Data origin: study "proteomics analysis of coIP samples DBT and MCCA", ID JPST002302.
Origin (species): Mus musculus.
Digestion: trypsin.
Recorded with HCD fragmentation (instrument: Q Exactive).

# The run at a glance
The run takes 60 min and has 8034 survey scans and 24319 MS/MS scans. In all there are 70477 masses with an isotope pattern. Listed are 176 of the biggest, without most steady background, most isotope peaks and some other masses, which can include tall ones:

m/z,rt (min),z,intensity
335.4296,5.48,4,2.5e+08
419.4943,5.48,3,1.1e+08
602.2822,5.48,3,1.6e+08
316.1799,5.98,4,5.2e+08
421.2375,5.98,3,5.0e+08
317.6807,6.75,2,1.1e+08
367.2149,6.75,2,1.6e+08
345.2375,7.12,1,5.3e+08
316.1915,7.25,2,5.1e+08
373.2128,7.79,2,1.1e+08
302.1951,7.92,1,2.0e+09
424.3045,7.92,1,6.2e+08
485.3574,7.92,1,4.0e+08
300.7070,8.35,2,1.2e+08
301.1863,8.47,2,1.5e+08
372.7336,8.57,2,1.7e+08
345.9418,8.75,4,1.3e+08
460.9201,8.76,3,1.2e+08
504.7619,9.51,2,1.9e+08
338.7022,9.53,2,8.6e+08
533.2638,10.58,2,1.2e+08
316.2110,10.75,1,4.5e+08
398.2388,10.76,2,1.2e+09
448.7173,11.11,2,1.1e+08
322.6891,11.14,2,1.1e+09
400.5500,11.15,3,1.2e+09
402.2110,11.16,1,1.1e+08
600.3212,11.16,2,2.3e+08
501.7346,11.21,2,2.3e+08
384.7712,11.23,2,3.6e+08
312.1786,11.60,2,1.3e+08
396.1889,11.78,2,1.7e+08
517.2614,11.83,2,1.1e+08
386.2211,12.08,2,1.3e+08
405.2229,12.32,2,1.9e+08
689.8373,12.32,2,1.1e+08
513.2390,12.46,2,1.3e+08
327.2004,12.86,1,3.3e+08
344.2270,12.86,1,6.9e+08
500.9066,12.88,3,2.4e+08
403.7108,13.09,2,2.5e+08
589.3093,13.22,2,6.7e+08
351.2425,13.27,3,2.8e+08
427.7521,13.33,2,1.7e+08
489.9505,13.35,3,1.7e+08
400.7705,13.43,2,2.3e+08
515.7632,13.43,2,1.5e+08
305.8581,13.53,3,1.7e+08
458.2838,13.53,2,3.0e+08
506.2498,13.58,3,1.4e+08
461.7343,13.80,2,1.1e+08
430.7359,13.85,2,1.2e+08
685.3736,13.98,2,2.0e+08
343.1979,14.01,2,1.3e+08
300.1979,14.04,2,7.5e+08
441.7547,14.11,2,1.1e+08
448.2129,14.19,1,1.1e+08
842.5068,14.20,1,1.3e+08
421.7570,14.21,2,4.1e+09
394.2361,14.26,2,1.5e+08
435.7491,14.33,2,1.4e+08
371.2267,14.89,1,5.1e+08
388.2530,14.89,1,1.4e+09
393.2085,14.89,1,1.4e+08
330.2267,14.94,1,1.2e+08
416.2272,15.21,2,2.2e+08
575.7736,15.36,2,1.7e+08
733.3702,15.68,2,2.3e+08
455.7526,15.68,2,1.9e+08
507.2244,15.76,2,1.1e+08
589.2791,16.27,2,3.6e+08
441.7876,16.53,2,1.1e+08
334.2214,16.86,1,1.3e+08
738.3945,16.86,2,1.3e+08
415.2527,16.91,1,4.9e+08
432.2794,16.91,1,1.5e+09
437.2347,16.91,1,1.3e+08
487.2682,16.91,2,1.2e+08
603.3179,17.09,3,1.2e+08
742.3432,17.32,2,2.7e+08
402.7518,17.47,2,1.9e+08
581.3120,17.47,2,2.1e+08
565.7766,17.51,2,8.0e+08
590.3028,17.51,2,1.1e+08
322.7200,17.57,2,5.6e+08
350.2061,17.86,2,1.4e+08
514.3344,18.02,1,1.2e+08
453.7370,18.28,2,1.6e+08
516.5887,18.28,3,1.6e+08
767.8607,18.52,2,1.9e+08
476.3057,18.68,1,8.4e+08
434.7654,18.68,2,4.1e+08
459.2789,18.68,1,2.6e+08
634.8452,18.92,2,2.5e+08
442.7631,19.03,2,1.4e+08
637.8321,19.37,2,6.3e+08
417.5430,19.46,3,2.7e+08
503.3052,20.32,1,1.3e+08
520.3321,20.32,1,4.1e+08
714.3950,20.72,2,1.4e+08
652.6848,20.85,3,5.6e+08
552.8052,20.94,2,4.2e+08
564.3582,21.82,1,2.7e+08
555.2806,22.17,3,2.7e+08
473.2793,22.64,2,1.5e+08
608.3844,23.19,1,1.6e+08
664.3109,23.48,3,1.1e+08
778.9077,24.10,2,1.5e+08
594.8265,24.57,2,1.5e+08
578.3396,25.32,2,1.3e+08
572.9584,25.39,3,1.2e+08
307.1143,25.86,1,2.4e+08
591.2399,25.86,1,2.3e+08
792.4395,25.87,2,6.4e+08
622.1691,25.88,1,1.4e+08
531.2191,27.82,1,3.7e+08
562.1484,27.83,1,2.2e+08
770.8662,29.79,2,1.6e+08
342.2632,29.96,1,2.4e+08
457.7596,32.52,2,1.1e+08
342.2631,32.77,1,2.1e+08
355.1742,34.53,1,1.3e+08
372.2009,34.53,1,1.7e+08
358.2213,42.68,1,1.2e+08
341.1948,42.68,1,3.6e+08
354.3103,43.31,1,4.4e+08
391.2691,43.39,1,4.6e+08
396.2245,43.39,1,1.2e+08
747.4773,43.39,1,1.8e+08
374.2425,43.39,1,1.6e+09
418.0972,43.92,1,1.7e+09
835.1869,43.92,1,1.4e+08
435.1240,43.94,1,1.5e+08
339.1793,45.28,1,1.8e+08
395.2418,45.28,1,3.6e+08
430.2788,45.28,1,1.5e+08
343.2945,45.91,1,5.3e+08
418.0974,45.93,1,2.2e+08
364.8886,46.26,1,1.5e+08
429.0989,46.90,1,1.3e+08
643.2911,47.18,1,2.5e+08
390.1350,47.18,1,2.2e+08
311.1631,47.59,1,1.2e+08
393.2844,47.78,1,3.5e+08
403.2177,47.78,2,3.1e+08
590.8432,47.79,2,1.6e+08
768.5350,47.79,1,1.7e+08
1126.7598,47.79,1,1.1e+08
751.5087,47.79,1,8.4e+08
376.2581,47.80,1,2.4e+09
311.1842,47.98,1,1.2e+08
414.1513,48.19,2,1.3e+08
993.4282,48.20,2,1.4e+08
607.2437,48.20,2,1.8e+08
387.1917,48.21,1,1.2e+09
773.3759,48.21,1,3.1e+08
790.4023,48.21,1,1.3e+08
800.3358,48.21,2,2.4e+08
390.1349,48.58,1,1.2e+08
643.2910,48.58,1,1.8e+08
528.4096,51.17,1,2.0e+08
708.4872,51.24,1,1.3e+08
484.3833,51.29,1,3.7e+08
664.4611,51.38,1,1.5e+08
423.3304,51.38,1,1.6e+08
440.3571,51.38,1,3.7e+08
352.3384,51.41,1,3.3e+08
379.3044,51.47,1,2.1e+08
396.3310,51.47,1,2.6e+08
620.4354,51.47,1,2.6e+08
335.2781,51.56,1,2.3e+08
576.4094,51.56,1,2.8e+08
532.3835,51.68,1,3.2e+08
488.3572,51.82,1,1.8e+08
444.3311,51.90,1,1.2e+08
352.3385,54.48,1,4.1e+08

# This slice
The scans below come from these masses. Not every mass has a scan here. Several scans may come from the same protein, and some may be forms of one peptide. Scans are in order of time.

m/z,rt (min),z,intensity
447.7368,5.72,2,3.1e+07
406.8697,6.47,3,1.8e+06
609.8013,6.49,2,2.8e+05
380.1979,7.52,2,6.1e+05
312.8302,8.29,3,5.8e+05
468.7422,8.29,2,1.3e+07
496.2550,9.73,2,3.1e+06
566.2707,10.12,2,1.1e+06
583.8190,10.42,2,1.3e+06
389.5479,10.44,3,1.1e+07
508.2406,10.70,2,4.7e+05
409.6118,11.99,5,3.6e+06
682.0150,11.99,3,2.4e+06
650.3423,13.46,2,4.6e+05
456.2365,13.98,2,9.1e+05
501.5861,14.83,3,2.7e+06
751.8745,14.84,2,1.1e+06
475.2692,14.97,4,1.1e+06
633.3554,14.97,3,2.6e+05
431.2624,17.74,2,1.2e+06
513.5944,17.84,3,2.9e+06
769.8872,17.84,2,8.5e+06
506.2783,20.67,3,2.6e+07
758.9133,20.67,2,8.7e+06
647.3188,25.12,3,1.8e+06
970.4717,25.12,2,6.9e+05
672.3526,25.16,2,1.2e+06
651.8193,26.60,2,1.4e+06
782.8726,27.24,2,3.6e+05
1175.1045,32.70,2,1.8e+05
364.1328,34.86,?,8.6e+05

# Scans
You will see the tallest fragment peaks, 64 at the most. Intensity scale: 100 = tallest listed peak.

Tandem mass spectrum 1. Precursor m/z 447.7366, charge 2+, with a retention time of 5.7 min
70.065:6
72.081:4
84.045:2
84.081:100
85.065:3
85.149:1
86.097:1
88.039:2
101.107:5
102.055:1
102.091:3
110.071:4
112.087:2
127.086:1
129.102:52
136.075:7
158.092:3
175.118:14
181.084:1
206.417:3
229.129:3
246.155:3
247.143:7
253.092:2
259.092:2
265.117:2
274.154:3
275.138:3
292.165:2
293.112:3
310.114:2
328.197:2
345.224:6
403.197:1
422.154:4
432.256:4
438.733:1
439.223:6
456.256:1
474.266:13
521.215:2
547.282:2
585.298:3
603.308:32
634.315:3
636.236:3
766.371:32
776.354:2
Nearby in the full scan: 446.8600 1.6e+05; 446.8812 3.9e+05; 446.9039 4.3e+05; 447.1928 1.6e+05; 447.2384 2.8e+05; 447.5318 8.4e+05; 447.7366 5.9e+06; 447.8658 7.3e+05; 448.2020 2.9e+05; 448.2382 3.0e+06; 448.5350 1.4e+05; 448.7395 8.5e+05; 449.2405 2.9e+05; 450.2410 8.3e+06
Top candidate: KYEEVAR (0.99)
From: Tropomyosin alpha-1 chain (Tpm1, P58771) (or a close relative)
Annotated peaks:
y1	175.118
y2	246.155
y3	345.224
y4	474.266
y5	603.308
y6	766.371
b2	292.165
y1-NH3	158.092
y2-NH3	229.129
y3-NH3	328.197
y4-H2O	456.256
y5-H2O	585.298
b2-H2O	274.154
b2-NH3	275.138
b3-H2O	403.197
a1	101.107
precursor-H2O^2	438.733
precursor-NH3^2	439.223
internal YEE	422.154
immonium V	72.081
immonium E-H2O	84.045
immonium K-NH3	84.081
immonium E	102.055
immonium R-NH3	112.087
immonium Y	136.075

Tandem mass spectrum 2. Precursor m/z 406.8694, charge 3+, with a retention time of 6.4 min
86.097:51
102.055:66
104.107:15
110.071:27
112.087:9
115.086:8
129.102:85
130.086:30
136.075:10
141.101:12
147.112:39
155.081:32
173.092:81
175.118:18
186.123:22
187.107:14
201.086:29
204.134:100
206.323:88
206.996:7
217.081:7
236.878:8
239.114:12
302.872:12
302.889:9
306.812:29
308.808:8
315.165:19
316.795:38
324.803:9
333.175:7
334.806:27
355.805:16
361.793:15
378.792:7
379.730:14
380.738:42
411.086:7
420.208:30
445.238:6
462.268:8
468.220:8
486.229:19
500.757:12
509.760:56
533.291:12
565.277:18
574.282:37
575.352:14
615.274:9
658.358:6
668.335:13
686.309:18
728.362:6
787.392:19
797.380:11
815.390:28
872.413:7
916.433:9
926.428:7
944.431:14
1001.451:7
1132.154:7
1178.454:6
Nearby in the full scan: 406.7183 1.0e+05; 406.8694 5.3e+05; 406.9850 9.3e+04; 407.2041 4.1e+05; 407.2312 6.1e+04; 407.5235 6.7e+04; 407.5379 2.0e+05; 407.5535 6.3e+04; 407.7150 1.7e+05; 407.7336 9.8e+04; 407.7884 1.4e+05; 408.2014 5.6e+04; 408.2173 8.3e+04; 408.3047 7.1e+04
Top candidate: AEERAELSEGK (0.99)
From: Tropomyosin alpha-1 chain (Tpm1, P58771)
Annotated peaks:
y1	147.112
y2	204.134
y3	333.175
y4	420.208
y5	533.291
y8^2	445.238
y9^2	509.760
y10^2	574.282
b2	201.086
b4	486.229
b6	686.309
y1-H2O	129.102
y1-NH3	130.086
y2-H2O	186.123
y2-NH3	187.107
y3-H2O	315.165
y9-H2O^2	500.757
y10-H2O^2	565.277
b4-H2O	468.220
a2	173.092
internal SE	217.081
immonium L/I	86.097
immonium E	102.055
immonium R-NH3	112.087

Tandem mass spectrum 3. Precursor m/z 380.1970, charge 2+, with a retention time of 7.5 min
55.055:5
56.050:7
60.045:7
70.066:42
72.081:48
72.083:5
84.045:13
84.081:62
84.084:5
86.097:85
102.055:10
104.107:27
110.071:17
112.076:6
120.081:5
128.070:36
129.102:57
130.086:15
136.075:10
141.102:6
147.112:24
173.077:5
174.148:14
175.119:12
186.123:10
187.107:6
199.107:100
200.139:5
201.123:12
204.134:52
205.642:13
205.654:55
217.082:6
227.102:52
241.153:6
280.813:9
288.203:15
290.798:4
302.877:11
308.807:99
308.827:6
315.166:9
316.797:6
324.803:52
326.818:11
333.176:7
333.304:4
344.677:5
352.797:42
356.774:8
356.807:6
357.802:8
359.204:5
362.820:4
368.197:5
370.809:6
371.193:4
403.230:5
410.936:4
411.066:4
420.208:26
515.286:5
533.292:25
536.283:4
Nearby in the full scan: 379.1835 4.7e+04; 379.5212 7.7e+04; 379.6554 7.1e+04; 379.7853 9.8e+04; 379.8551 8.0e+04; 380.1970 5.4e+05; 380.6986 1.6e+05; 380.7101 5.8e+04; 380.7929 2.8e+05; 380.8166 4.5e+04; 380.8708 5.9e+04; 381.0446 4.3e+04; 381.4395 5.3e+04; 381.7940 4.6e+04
Against scan 2, this peptide measures about 459.21 Da lighter. The peaks in common include that scan's y1, y2, y3, y4 and y5. Moved by the same mass: that scan's b6 to 227.102 (b2 here).
Top candidate: (+26.02)-AELSEGK (0.85)
From: Tropomyosin alpha-1 chain (Tpm1, P58771)
Annotated peaks:
y1	147.112
y2	204.134
y3	333.176
y4	420.208
y5	533.292
b2	227.102
y1-H2O	129.102
y1-NH3	130.086
y2-H2O	186.123
y2-NH3	187.107
y3-H2O	315.166
y5-H2O	515.286
a1	70.066
a2	199.107
precursor-H2O^2	371.193
immonium S	60.045
immonium E-H2O	84.045
immonium K-NH3	84.081
immonium L/I	86.097
immonium E	102.055

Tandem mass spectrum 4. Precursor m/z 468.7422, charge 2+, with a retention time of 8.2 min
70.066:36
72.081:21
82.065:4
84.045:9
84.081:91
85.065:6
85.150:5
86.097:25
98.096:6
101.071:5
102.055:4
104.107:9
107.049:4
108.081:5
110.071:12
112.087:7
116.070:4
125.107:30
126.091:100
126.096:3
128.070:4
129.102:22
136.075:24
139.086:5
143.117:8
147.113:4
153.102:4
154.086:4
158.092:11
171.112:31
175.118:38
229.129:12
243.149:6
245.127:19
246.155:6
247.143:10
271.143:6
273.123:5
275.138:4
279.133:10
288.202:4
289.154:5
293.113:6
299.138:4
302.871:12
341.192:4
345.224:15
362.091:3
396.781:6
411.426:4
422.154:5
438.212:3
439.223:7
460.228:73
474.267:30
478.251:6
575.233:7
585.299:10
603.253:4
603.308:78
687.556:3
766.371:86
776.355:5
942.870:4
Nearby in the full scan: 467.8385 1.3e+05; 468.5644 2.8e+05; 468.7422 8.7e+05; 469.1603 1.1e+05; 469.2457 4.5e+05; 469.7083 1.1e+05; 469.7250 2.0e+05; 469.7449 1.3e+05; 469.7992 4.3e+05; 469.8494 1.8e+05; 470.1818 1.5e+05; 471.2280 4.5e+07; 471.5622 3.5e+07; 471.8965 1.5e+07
Compared with scan 1, this peptide measures about 42.01 Da heavier. The peaks in common include scan 1's y1, y2, y3, y4, y5 and y6.
Top candidate: (+42.01)-KYEEVAR (0.90); K(+42.01)YEEVAR (0.05)
From: Tropomyosin alpha-1 chain (Tpm1, P58771) (or a close relative)
Annotated peaks (first sequence):
y1	175.118
y2	246.155
y3	345.224
y4	474.267
y5	603.308
y6	766.371
b1	171.112
y1-NH3	158.092
y2-NH3	229.129
y5-H2O	585.299
b4-NH3	575.233
a1	143.117
precursor-NH3^2	460.228
internal YE	293.113
internal YEE	422.154
immonium V	72.081
immonium E-H2O	84.045
immonium K-NH3	84.081
immonium E	102.055
immonium R-NH3	112.087
immonium Y	136.075

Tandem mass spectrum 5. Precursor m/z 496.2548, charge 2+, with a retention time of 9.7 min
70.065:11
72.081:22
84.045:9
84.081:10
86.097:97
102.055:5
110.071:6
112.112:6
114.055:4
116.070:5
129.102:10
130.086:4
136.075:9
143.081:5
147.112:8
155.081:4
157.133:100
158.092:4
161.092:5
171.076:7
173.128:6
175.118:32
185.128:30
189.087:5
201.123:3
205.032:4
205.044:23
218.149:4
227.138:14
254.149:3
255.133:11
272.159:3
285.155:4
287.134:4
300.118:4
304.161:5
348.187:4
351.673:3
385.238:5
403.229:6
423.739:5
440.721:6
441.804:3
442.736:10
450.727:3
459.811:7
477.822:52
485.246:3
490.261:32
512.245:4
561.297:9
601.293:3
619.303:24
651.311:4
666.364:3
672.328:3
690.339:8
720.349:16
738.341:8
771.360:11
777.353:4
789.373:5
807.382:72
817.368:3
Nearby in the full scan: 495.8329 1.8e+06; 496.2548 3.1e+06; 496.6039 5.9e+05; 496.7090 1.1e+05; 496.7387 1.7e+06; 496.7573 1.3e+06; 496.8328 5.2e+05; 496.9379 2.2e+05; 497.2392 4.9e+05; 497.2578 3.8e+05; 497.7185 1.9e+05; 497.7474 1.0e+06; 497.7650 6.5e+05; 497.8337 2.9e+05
Top candidate: ALSTESVER (0.99)
From: [Pyruvate dehydrogenase (acetyl-transferring)] kinase isozyme 1, mitochondrial (Pdk1, Q8BFP9)
Annotated peaks:
y1	175.118
y2	304.161
y3	403.229
y4	490.261
y5	619.303
y6	720.349
y7	807.382
b2	185.128
b3	272.159
y1-NH3	158.092
y2-NH3	287.134
y5-H2O	601.293
y6-H2O^2	351.673
y7-H2O	789.373
b3-H2O	254.149
a2	157.133
internal ST-CO	161.092
internal ST-H2O	171.076
internal LS-CO	173.128
internal ST	189.087
internal LS	201.123
immonium V	72.081
immonium E-H2O	84.045
immonium L/I	86.097
immonium E	102.055

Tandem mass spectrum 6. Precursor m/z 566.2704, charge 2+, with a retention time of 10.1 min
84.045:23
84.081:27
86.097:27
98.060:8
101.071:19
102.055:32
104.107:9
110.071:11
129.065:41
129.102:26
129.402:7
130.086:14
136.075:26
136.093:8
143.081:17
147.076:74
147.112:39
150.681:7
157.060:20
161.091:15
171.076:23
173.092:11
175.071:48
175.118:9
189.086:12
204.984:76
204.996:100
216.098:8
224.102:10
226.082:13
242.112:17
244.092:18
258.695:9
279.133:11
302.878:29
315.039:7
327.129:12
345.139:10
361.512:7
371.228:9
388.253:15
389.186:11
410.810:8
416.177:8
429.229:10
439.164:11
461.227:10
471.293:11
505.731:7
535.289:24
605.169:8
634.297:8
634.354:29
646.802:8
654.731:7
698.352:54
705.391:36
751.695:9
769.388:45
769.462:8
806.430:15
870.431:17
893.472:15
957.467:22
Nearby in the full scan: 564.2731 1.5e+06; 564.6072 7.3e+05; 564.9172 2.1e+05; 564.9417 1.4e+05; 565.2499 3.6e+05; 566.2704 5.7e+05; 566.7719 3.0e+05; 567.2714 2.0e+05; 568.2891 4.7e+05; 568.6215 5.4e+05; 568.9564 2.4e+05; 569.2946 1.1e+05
Top candidate: SSSTAYM(+15.99)QLK (0.99)
From: Immunoglobulin heavy variable V1-42 (Ighv1-42, A0A0A6YY38)
Annotated peaks:
y1	147.112
y3	388.253
y4	535.289
y5	698.352
y6	769.388
y7	870.431
y8	957.467
b2	175.071
y1-H2O	129.102
y1-NH3	130.086
y3-NH3	371.228
y4-CH4SO	471.293
y5-CH4SO	634.354
y6-CH4SO	705.391
y8-CH4SO	893.472
b2-H2O	157.060
b3-H2O	244.092
b4-H2O	345.139
b5-H2O	416.177
a2	147.076
internal M(+15.99)QL	389.186
internal YM(+15.99)Q	439.164
immonium Q-NH3	84.045
immonium K-NH3	84.081
immonium L/I	86.097
immonium Q	101.071
immonium Y	136.075

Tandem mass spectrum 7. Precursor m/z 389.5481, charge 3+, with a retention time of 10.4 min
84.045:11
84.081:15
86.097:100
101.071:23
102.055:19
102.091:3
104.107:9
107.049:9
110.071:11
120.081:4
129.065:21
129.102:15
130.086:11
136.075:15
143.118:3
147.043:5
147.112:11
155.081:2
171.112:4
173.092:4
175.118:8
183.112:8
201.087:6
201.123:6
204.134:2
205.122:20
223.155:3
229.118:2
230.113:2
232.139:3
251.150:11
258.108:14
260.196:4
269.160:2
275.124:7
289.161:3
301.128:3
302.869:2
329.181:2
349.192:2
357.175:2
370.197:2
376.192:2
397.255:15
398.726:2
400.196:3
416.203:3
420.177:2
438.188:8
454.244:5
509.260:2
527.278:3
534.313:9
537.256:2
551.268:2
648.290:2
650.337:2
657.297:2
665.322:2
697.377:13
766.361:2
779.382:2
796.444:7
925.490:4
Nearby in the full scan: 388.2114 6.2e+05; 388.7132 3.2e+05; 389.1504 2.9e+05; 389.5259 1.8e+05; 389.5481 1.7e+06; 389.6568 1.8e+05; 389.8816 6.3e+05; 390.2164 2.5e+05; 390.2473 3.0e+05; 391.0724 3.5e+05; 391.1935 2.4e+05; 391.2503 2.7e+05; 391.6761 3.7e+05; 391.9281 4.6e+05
Top candidate: IGAEVYHHLK (0.99)
From: Beta-enolase (Eno3, P21550)
Annotated peaks:
y1	147.112
y2	260.196
y3	397.255
y4	534.313
y5	697.377
y5^2	349.192
y6	796.444
y6^2	398.726
y7	925.490
y9^2	527.278
b2	171.112
y1-H2O	129.102
y1-NH3	130.086
y7-H2O^2	454.244
a2	143.118
internal GA-CO	101.071
internal GA	129.065
internal AE-CO	173.092
internal AE	201.087
internal EV-CO	201.123
internal HL-CO	223.155
internal EV	229.118
internal HL	251.150
internal GAE	258.108
internal HH	275.124
internal YH	301.128
internal GAEV	357.175
internal VYH	400.196
internal YHH	438.188
internal VYHH	537.256
internal YHHL	551.268
immonium E-H2O	84.045
immonium K-NH3	84.081
immonium L/I	86.097
immonium E	102.055
immonium H	110.071
immonium Y	136.075

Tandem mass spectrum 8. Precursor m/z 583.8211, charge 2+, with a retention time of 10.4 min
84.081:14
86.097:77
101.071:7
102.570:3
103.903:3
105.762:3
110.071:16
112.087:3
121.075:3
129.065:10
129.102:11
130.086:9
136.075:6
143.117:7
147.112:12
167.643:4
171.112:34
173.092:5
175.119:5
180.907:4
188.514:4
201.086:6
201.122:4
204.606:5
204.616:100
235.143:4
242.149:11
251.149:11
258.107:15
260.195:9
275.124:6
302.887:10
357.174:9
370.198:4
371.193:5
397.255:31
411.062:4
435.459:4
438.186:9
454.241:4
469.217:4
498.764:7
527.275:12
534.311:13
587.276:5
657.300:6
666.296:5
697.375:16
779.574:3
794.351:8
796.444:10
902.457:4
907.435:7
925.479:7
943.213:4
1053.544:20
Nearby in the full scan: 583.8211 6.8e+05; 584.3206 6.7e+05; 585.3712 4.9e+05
The same neutral mass as scan 7, in a different charge state and at about the same time. Shared peaks include that scan's y1, y2, y3, y4, y5, y6, y7 and y9^2.
Top candidate: IGAEVYHHLK (0.99)
From: Beta-enolase (Eno3, P21550)
Annotated peaks:
y1	147.112
y2	260.195
y3	397.255
y4	534.311
y5	697.375
y6	796.444
y7	925.479
y8^2	498.764
y9	1053.544
y9^2	527.275
b2	171.112
b3	242.149
b4	371.193
b8	907.435
y1-H2O	129.102
y1-NH3	130.086
y7-H2O^2	454.241
a2	143.117
internal GA-CO	101.071
internal GA	129.065
internal AE-CO	173.092
internal AE	201.086
internal HL	251.149
internal GAE	258.107
internal HH	275.124
internal GAEV	357.174
internal YHH	438.186
immonium K-NH3	84.081
immonium L/I	86.097
immonium H	110.071
immonium Y	136.075

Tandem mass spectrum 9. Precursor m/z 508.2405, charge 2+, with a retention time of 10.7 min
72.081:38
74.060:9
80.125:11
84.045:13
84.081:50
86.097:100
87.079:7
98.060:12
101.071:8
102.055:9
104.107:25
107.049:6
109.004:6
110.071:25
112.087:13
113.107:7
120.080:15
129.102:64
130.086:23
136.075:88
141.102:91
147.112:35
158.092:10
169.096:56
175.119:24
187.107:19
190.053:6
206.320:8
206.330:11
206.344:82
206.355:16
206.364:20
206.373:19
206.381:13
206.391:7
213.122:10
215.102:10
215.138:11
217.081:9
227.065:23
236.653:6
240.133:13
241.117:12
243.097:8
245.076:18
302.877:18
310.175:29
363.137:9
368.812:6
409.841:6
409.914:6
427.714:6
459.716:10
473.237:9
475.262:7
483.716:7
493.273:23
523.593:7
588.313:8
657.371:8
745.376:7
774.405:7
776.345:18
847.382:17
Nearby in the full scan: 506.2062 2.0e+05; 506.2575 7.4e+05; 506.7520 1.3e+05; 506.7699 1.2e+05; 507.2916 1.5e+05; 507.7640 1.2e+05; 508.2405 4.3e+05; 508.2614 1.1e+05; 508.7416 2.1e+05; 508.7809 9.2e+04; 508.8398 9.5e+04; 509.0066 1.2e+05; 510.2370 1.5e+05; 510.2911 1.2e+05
Top candidate: (+26.02)-AAASTDYYK (0.85)
From: Pyruvate dehydrogenase E1 component subunit alpha, somatic form, mitochondrial (Pdha1, P35486)
Annotated peaks:
y1	147.112
y2	310.175
y3	473.237
y6	776.345
y7	847.382
y8^2	459.716
b1	98.060
b2	169.096
b3	240.133
y1-H2O	129.102
y1-NH3	130.086
a2	141.102
immonium T	74.060
immonium K-NH3	84.081
immonium Y	136.075

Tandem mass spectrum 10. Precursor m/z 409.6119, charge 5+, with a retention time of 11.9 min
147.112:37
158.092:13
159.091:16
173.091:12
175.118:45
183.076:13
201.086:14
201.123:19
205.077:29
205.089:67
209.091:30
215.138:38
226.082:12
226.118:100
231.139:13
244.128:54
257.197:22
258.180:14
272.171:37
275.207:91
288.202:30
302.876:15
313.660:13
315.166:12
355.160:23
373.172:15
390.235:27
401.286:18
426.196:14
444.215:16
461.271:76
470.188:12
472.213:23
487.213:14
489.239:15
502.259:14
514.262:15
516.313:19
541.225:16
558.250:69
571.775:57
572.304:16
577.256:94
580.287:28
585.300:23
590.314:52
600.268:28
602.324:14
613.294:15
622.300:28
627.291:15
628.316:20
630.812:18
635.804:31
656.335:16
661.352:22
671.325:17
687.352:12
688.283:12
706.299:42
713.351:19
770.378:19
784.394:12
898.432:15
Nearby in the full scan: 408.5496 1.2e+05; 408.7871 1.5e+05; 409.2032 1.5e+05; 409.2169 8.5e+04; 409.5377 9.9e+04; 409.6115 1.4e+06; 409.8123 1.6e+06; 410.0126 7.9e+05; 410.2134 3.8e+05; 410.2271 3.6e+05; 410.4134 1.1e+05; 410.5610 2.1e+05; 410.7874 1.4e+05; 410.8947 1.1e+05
Top candidate: LDKENAIDRAEQAEADKK (0.50); LDKENALDRAEQAEADKK (0.50)
From: Tropomyosin alpha-1 chain (Tpm1, P58771) (or a close relative)
Annotated peaks (first sequence):
y1	147.112
y2	275.207
y3	390.235
y4	461.271
y4^2	231.139
y5	590.314
y6	661.352
y11^2	630.812
y12^2	687.352
b11^2	628.316
y2-H2O	257.197
y2-NH3	258.180
y5-H2O	572.304
y11-NH3^2	622.300
a2	201.123
internal ADK	315.166
internal DKE-H2O	355.160
internal DKE	373.172
internal DRAE	472.213
internal DKEN	487.213
Probable co-eluting peptide: GKLDGNQDLIR/3 at m/z 410.23, with y1 175.118, y2 288.202, y3 401.286, y4 516.313, b6 585.300, b7 713.351

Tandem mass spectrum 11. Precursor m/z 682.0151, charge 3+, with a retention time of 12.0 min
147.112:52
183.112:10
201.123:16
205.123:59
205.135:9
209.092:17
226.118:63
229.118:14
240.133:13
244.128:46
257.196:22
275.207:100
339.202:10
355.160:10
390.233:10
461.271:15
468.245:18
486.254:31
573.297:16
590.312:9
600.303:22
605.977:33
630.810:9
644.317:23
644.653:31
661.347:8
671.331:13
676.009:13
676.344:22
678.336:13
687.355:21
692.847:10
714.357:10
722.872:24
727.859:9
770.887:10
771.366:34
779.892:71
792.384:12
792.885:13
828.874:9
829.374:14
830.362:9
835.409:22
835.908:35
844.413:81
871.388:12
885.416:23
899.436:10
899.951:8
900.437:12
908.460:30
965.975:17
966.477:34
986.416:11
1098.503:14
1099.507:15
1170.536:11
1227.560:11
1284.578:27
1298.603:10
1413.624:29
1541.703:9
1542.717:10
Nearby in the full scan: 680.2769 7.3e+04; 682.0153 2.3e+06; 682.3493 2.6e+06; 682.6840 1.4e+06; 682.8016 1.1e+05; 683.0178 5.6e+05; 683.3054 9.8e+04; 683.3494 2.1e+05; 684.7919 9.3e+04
Top candidate: LDKENAIDRAEQAEADKK (0.50); LDKENALDRAEQAEADKK (0.50)
From: Tropomyosin alpha-1 chain (Tpm1, P58771) (or a close relative)
Annotated peaks (first sequence):
y1	147.112
y2	275.207
y3	390.233
y4	461.271
y5	590.312
y6	661.347
y10^2	573.297
y11^2	630.810
y12^2	687.355
y13^2	722.872
y14^2	779.892
y15^2	844.413
y16^2	908.460
y16^3	605.977
y17^2	965.975
b2	229.118
b4	486.254
b6	671.331
b8	899.436
b13^2	727.859
b14^2	792.384
b16^2	885.416
y2-H2O	257.196
y6-NH3	644.317
y8-H2O	900.437
y13-NH3^2	714.357
y14-H2O^2	770.887
y15-H2O^2	835.409
y15-NH3^2	835.908
y16-NH3^2	899.951
b3-H2O	339.202
b4-H2O	468.245
a2	201.123
precursor-H2O^3	676.009
precursor-NH3^3	676.344
internal DK	244.128
b14^2+i	792.885
y17^2+i	966.477

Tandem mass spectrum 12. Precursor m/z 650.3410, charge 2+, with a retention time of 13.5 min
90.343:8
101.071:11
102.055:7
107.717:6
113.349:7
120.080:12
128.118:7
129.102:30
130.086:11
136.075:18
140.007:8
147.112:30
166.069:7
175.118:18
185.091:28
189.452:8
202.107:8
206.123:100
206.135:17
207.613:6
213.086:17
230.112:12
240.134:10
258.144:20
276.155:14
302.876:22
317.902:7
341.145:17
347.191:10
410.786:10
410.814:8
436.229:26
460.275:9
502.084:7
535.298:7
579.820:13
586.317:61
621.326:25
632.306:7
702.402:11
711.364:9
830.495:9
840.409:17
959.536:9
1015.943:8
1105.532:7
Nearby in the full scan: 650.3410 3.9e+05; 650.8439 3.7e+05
Top candidate: (+26.02)-DAQEKLELAEK (0.85)
From: Tropomyosin alpha-1 chain (Tpm1, P58771) (or a close relative)
Annotated peaks:
y1	147.112
y2	276.155
y3	347.191
y4	460.275
y6	702.402
y7	830.495
y8	959.536
y10^2	579.820
b2	213.086
b3	341.145
b6	711.364
b7	840.409
y1-H2O	129.102
y1-NH3	130.086
y2-H2O	258.144
y9-H2O^2	535.298
a2	185.091
immonium Q	101.071
immonium E	102.055

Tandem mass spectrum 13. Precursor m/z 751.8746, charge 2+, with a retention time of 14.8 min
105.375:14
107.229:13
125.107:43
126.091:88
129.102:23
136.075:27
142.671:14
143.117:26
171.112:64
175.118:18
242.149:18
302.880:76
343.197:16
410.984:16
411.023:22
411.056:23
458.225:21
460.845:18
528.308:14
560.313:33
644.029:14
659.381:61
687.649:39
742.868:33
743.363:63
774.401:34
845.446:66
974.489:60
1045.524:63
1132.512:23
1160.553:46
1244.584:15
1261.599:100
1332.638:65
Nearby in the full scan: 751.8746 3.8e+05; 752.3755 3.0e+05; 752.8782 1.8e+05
Top candidate: (+42.01)-KATDAEADVASLNR (0.80); K(+42.01)ATDAEADVASLNR (0.20)
From: Tropomyosin alpha-1 chain (Tpm1, P58771) (or a close relative)
Annotated peaks (first sequence):
y1	175.118
y5	560.313
y6	659.381
y7	774.401
y8	845.446
y9	974.489
y10	1045.524
y11	1160.553
y12	1261.599
y13	1332.638
b1	171.112
b2	242.149
b3	343.197
b4	458.225
y12-NH3	1244.584
a1	143.117
precursor-H2O^2	742.868
precursor-NH3^2	743.363

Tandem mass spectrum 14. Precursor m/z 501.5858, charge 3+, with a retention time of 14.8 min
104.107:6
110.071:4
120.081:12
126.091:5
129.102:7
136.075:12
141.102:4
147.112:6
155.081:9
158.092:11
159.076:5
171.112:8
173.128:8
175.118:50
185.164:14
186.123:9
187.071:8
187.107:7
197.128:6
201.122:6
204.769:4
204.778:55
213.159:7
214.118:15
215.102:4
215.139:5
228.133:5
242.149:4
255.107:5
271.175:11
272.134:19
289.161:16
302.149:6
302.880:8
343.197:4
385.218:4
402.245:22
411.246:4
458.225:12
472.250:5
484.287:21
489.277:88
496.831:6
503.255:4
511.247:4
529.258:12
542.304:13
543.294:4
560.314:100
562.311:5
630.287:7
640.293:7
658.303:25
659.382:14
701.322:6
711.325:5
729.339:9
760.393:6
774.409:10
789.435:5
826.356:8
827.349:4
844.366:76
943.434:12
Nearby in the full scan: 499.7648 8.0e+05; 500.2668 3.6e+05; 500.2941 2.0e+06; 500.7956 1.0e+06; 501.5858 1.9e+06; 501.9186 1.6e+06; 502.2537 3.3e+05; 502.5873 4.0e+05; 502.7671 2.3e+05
Top candidate: (+42.01)-KATDAEADVASLNR (0.99)
From: Tropomyosin alpha-1 chain (Tpm1, P58771) (or a close relative)
Annotated peaks:
y1	175.118
y2	289.161
y3	402.245
y4	489.277
y5	560.314
y6	659.382
y7	774.409
b1	171.112
b2	242.149
b3	343.197
b4	458.225
b5	529.258
b6	658.303
b7	729.339
b8	844.366
b9	943.434
y1-NH3	158.092
y2-NH3	272.134
y3-NH3	385.218
y4-NH3	472.250
y5-H2O	542.304
b5-H2O	511.247
b6-H2O	640.293
b7-H2O	711.325
b8-H2O	826.356
internal AS	159.076
internal SL-CO	173.128
internal DA	187.071
internal DV-CO	187.107
internal SL	201.122
internal DV	215.102
internal LN	228.133

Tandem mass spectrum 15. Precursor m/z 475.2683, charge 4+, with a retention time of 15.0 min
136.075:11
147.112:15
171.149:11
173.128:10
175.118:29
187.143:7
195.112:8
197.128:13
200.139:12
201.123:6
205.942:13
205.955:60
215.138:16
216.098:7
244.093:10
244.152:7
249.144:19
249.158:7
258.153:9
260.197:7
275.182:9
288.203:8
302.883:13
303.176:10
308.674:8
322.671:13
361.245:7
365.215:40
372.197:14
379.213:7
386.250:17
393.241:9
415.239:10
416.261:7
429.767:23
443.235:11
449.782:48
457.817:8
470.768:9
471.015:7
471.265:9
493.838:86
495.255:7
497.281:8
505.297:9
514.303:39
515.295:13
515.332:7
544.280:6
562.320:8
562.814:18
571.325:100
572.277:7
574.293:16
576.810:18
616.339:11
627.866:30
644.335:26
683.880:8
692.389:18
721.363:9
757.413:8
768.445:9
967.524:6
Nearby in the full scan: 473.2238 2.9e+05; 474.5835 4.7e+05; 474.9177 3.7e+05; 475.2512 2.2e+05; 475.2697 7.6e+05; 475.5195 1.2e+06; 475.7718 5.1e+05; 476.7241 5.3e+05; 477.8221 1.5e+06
Top candidate: RTKEEINELNRVIQR (0.99)
Annotated peaks:
y1	175.118
y2	303.176
y3	416.261
y4	515.332
y6^2	393.241
y7^2	449.782
y8^2	514.303
y9^2	571.325
y10^2	627.866
y11^2	692.389
b2	258.153
b3	386.250
b4	515.295
b5	644.335
b5^2	322.671
b6	757.413
b6^2	379.213
y6-NH3	768.445
y8-H2O^2	505.297
y9-H2O^2	562.320
y9-NH3^2	562.814
y11-NH3^2	683.880
b4-H2O	497.281
b4-H2O^2	249.144
a5	616.339
precursor-H2O^4	470.768
precursor-NH3^4	471.015
internal NE-CO	216.098
internal NE	244.093
precursor-NH3^4+i	471.265

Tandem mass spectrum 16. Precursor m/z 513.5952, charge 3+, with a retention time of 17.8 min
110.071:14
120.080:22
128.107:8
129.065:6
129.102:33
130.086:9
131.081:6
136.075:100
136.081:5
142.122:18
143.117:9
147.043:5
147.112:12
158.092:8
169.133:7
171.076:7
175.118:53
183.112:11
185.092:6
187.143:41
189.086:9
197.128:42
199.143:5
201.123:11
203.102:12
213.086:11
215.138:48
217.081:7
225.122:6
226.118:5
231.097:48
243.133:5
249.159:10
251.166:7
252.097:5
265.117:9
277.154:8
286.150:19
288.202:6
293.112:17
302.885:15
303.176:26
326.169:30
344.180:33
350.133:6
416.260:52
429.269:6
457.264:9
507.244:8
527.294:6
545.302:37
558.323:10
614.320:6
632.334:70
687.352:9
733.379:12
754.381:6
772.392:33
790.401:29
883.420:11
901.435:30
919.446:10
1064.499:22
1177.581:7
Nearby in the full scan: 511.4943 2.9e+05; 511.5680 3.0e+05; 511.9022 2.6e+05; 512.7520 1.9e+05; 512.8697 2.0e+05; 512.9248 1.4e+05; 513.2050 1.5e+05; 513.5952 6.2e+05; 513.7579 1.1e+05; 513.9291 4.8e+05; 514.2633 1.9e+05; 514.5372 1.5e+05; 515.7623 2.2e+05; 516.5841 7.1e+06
Top candidate: ITEIYEGTSEIQR (0.99)
From: Short-chain specific acyl-CoA dehydrogenase, mitochondrial (Acads, Q07417)
Annotated peaks:
y1	175.118
y2	303.176
y3	416.260
y4	545.302
y5	632.334
y6	733.379
y7	790.401
y8	919.446
b2	215.138
b3	344.180
b4	457.264
y1-NH3	158.092
y2-NH3	286.150
y4-H2O	527.294
y5-H2O	614.320
y7-H2O	772.392
y8-H2O	901.435
y9-H2O	1064.499
y10-H2O	1177.581
b2-H2O	197.128
b3-H2O	326.169
a2	187.143
a4	429.269
internal TS-H2O	171.076
internal TS	189.086
internal TE-CO	203.102
internal TE-H2O	213.086
internal SE	217.081
internal EI-H2O	225.122
internal TE	231.097
internal EI	243.133
internal IY-CO	249.159
internal YE-CO	265.117
internal IY	277.154
internal YE	293.112
internal YEG	350.133
internal TEIY	507.244
immonium Y	136.075

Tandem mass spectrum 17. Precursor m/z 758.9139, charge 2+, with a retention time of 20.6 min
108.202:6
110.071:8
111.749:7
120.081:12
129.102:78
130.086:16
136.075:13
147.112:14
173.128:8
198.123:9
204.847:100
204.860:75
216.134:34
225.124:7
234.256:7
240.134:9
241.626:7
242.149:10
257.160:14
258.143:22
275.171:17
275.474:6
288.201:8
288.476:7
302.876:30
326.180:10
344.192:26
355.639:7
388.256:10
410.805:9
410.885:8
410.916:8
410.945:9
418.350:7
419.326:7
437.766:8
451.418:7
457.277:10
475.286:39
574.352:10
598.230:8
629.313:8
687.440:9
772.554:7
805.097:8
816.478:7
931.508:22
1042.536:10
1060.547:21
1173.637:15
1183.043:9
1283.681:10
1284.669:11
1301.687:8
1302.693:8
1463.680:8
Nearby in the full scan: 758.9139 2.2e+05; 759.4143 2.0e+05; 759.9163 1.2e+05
Top candidate: SKQLEDELVSLQK (0.99)
From: Tropomyosin alpha-1 chain (Tpm1, P58771)
Annotated peaks:
y1	147.112
y2	275.171
y3	388.256
y4	475.286
y5	574.352
y6	687.440
y7	816.478
y8	931.508
y9	1060.547
y10	1173.637
y11	1301.687
b2	216.134
b3	344.192
b4	457.277
b9	1042.536
y1-H2O	129.102
y1-NH3	130.086
y2-H2O	257.160
y2-NH3	258.143
y11-H2O	1283.681
y11-NH3	1284.669
b2-H2O	198.123
b3-H2O	326.180
y11+i	1302.693

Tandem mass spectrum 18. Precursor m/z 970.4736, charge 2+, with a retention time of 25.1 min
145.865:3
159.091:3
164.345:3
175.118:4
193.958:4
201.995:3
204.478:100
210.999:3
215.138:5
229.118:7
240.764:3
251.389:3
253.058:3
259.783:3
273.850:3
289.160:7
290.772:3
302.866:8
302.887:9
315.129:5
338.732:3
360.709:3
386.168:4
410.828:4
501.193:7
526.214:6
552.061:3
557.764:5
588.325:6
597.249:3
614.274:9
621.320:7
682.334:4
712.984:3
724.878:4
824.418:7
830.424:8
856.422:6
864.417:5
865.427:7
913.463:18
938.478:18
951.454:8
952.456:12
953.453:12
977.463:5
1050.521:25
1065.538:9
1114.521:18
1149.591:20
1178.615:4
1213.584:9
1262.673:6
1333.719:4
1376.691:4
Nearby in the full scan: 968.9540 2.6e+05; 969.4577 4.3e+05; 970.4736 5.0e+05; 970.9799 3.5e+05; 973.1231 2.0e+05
Top candidate: LDAENAIVHM(+15.99)GGQWLGGR (0.99)
From: Nucleolysin TIAR (Tial1, P70318)
Annotated peaks:
y1	175.118
y3	289.160
y5	588.325
y8	830.424
y9	977.463
y10	1114.521
y10^2	557.764
y11	1213.584
y16^2	856.422
b2	229.118
b6	614.274
y9-CH4SO	913.463
y10-CH4SO	1050.521
y11-CH4SO	1149.591
y12-CH4SO	1262.673
y13-CH4SO	1333.719
y16-CH4SO^2	824.418
b5-NH3	526.214
b6-NH3	597.249
precursor-CH4SO^2	938.478
internal AEN	315.129
internal AENA	386.168
immonium W	159.091

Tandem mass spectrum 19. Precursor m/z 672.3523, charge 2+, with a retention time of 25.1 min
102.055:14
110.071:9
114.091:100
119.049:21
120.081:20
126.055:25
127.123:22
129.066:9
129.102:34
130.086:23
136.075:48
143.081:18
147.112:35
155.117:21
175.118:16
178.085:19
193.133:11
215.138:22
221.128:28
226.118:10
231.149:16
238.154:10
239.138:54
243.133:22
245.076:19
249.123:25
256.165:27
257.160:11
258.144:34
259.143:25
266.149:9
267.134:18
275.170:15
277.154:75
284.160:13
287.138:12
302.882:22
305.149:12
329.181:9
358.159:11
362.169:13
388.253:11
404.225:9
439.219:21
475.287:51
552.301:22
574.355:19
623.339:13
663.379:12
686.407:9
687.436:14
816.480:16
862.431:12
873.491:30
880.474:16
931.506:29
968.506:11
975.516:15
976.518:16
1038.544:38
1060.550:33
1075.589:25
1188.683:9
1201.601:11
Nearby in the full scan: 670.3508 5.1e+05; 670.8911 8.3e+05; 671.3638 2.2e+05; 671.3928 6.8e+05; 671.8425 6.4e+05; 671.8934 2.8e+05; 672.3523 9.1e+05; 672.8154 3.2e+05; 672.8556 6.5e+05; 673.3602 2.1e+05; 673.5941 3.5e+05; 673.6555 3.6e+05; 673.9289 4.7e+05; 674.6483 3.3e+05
Compared with scan 17, this peptide measures about 173.12 Da lighter. Recurring here: that scan's y2, y3, y4, y5, y6, y7, y8 and y9. Shifted by that mass: scan 17's b4 to 284.160 (b2 here).
Top candidate: (+42.01)-QLEDELVSLQK (0.60)
From: Tropomyosin alpha-1 chain (Tpm1, P58771), if the peptide is right
Annotated peaks:
y1	147.112
y2	275.170
y3	388.253
y4	475.287
y5	574.355
y6	687.436
y7	816.480
y8	931.506
y9	1060.550
b2	284.160
y1-H2O	129.102
y1-NH3	130.086
y2-H2O	257.160
y2-NH3	258.144
b2-H2O	266.149
b2-NH3	267.134
a1	143.081
a2	256.165
internal SLQ	329.181
internal LED	358.159
immonium E	102.055

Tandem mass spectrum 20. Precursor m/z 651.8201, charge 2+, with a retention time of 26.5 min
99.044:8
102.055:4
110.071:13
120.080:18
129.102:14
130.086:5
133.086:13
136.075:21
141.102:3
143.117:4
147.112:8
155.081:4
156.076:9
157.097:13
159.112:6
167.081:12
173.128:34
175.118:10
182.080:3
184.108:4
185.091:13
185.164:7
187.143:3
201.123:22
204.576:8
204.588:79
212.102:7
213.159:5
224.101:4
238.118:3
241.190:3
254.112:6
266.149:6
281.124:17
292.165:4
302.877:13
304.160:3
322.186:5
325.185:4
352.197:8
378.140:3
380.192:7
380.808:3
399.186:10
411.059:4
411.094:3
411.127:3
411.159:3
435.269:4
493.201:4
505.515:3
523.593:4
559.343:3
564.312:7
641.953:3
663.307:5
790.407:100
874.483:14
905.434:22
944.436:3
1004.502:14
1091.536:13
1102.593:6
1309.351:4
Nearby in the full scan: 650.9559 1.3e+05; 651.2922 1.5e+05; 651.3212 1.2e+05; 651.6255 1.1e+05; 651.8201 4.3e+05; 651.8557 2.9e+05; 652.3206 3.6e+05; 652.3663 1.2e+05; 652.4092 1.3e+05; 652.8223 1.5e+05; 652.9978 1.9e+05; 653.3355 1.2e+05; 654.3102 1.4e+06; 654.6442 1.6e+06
Top candidate: GGPSVDPEELFR (0.99)
From: DnaJ homolog subfamily A member 3, mitochondrial (Dnaja3, Q99M87)
Annotated peaks:
y1	175.118
y2	322.186
y3	435.269
y4	564.312
y6	790.407
y7	905.434
y8	1004.502
y9	1091.536
b3	212.102
b4-H2O	281.124
b5-H2O	380.192
a3	184.108
internal PSVD	399.186
immonium E	102.055
immonium F	120.080

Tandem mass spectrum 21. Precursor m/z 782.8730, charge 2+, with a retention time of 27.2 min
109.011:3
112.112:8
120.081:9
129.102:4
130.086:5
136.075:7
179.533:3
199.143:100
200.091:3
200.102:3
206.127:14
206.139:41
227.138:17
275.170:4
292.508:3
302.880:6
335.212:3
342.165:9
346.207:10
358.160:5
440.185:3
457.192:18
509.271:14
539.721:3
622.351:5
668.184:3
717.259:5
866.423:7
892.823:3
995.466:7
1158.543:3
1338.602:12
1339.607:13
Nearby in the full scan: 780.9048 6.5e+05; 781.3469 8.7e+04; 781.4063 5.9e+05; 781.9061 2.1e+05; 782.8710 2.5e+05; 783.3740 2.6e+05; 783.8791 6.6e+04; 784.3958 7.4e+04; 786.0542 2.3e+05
Top candidate: (+26.02)-SIDDLEDELYAQK (0.85)
From: Tropomyosin alpha-1 chain (Tpm1, P58771)
Annotated peaks:
y2	275.170
y3	346.207
y4	509.271
y5	622.351
y7	866.423
y8	995.466
y11	1338.602
b2	227.138
b3	342.165
b4	457.192
y1-H2O	129.102
y1-NH3	130.086
a2	199.143
internal AQ	200.102
internal DLE	358.160
immonium Y	136.075
y11+i	1339.607

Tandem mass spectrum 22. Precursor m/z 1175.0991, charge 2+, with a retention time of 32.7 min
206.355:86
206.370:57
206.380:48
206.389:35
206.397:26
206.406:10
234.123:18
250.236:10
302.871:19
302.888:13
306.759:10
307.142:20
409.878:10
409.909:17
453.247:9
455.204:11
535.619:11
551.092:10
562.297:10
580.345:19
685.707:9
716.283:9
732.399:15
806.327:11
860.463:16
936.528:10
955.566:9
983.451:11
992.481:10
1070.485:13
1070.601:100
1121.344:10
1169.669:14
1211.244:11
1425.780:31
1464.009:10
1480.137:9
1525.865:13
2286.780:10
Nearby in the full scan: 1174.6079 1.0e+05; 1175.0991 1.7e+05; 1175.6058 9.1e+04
Top candidate: N(+0.98)FYGGN(+0.98)GIVGAQVPLGAGIALAC(+57.02)K (0.65); NFYGGN(+0.98)GIVGAQVPLGAGIALAC(+57.02)K via the M+1 peak (0.10)
From: Pyruvate dehydrogenase E1 component subunit alpha, somatic form, mitochondrial (Pdha1, P35486), if the peptide is right
Annotated peaks (first sequence):
y2	307.142
y5	562.297
y7	732.399
y9	860.463
y11	1070.601
y12	1169.669
y15	1425.780

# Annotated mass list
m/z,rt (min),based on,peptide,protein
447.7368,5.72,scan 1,KYEEVAR,Tpm1 (or a close relative)
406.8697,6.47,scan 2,AEERAELSEGK,Tpm1
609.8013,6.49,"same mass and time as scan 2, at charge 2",AEERAELSEGK,Tpm1
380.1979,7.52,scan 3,(+26.02)-AELSEGK,Tpm1
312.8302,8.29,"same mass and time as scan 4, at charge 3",(+42.01)-KYEEVAR (site uncertain),Tpm1 (or a close relative)
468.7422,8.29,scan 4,(+42.01)-KYEEVAR (site uncertain),Tpm1 (or a close relative)
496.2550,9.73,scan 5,ALSTESVER,Pdk1
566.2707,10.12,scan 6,SSSTAYM(+15.99)QLK,Ighv1-42
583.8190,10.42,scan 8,IGAEVYHHLK,Eno3
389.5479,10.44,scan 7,IGAEVYHHLK,Eno3
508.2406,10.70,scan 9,(+26.02)-AAASTDYYK,Pdha1
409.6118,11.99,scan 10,LDKENAIDRAEQAEADKK (I or L uncertain),Tpm1 (or a close relative)
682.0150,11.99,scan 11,LDKENAIDRAEQAEADKK (I or L uncertain),Tpm1 (or a close relative)
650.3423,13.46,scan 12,(+26.02)-DAQEKLELAEK,Tpm1 (or a close relative)
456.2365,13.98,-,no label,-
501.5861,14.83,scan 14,(+42.01)-KATDAEADVASLNR,Tpm1 (or a close relative)
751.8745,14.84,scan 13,(+42.01)-KATDAEADVASLNR (site uncertain),Tpm1 (or a close relative)
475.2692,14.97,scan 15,RTKEEINELNRVIQR,-
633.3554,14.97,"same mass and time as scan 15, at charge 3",RTKEEINELNRVIQR,-
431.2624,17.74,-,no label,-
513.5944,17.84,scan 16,ITEIYEGTSEIQR,Acads
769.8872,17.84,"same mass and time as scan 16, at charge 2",ITEIYEGTSEIQR,Acads
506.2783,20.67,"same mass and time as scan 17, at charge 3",SKQLEDELVSLQK,Tpm1
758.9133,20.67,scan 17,SKQLEDELVSLQK,Tpm1
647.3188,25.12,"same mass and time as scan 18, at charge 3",LDAENAIVHM(+15.99)GGQWLGGR,Tial1
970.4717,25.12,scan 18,LDAENAIVHM(+15.99)GGQWLGGR,Tial1
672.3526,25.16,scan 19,(+42.01)-QLEDELVSLQK (uncertain),"Tpm1, if the peptide is right"
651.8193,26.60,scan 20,GGPSVDPEELFR,Dnaja3
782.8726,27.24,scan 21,(+26.02)-SIDDLEDELYAQK,Tpm1
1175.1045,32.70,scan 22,N(+0.98)FYGGN(+0.98)GIVGAQVPLGAGIALAC(+57.02)K (uncertain),"Pdha1, if the peptide is right"
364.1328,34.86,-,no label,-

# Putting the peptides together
- Scans 1, 2, 3, 4, 10, 11, 12, 13, 14, 17 and 21: 8 peptides of Tropomyosin alpha-1 chain (Tpm1, P58771). These scans cover residues 13-30, 36-48, 66-90, 161-167, 179-189 and 252-264 of its 284 residues. 4 of the peptides could also come from a close relative. Scan 19 may belong here too.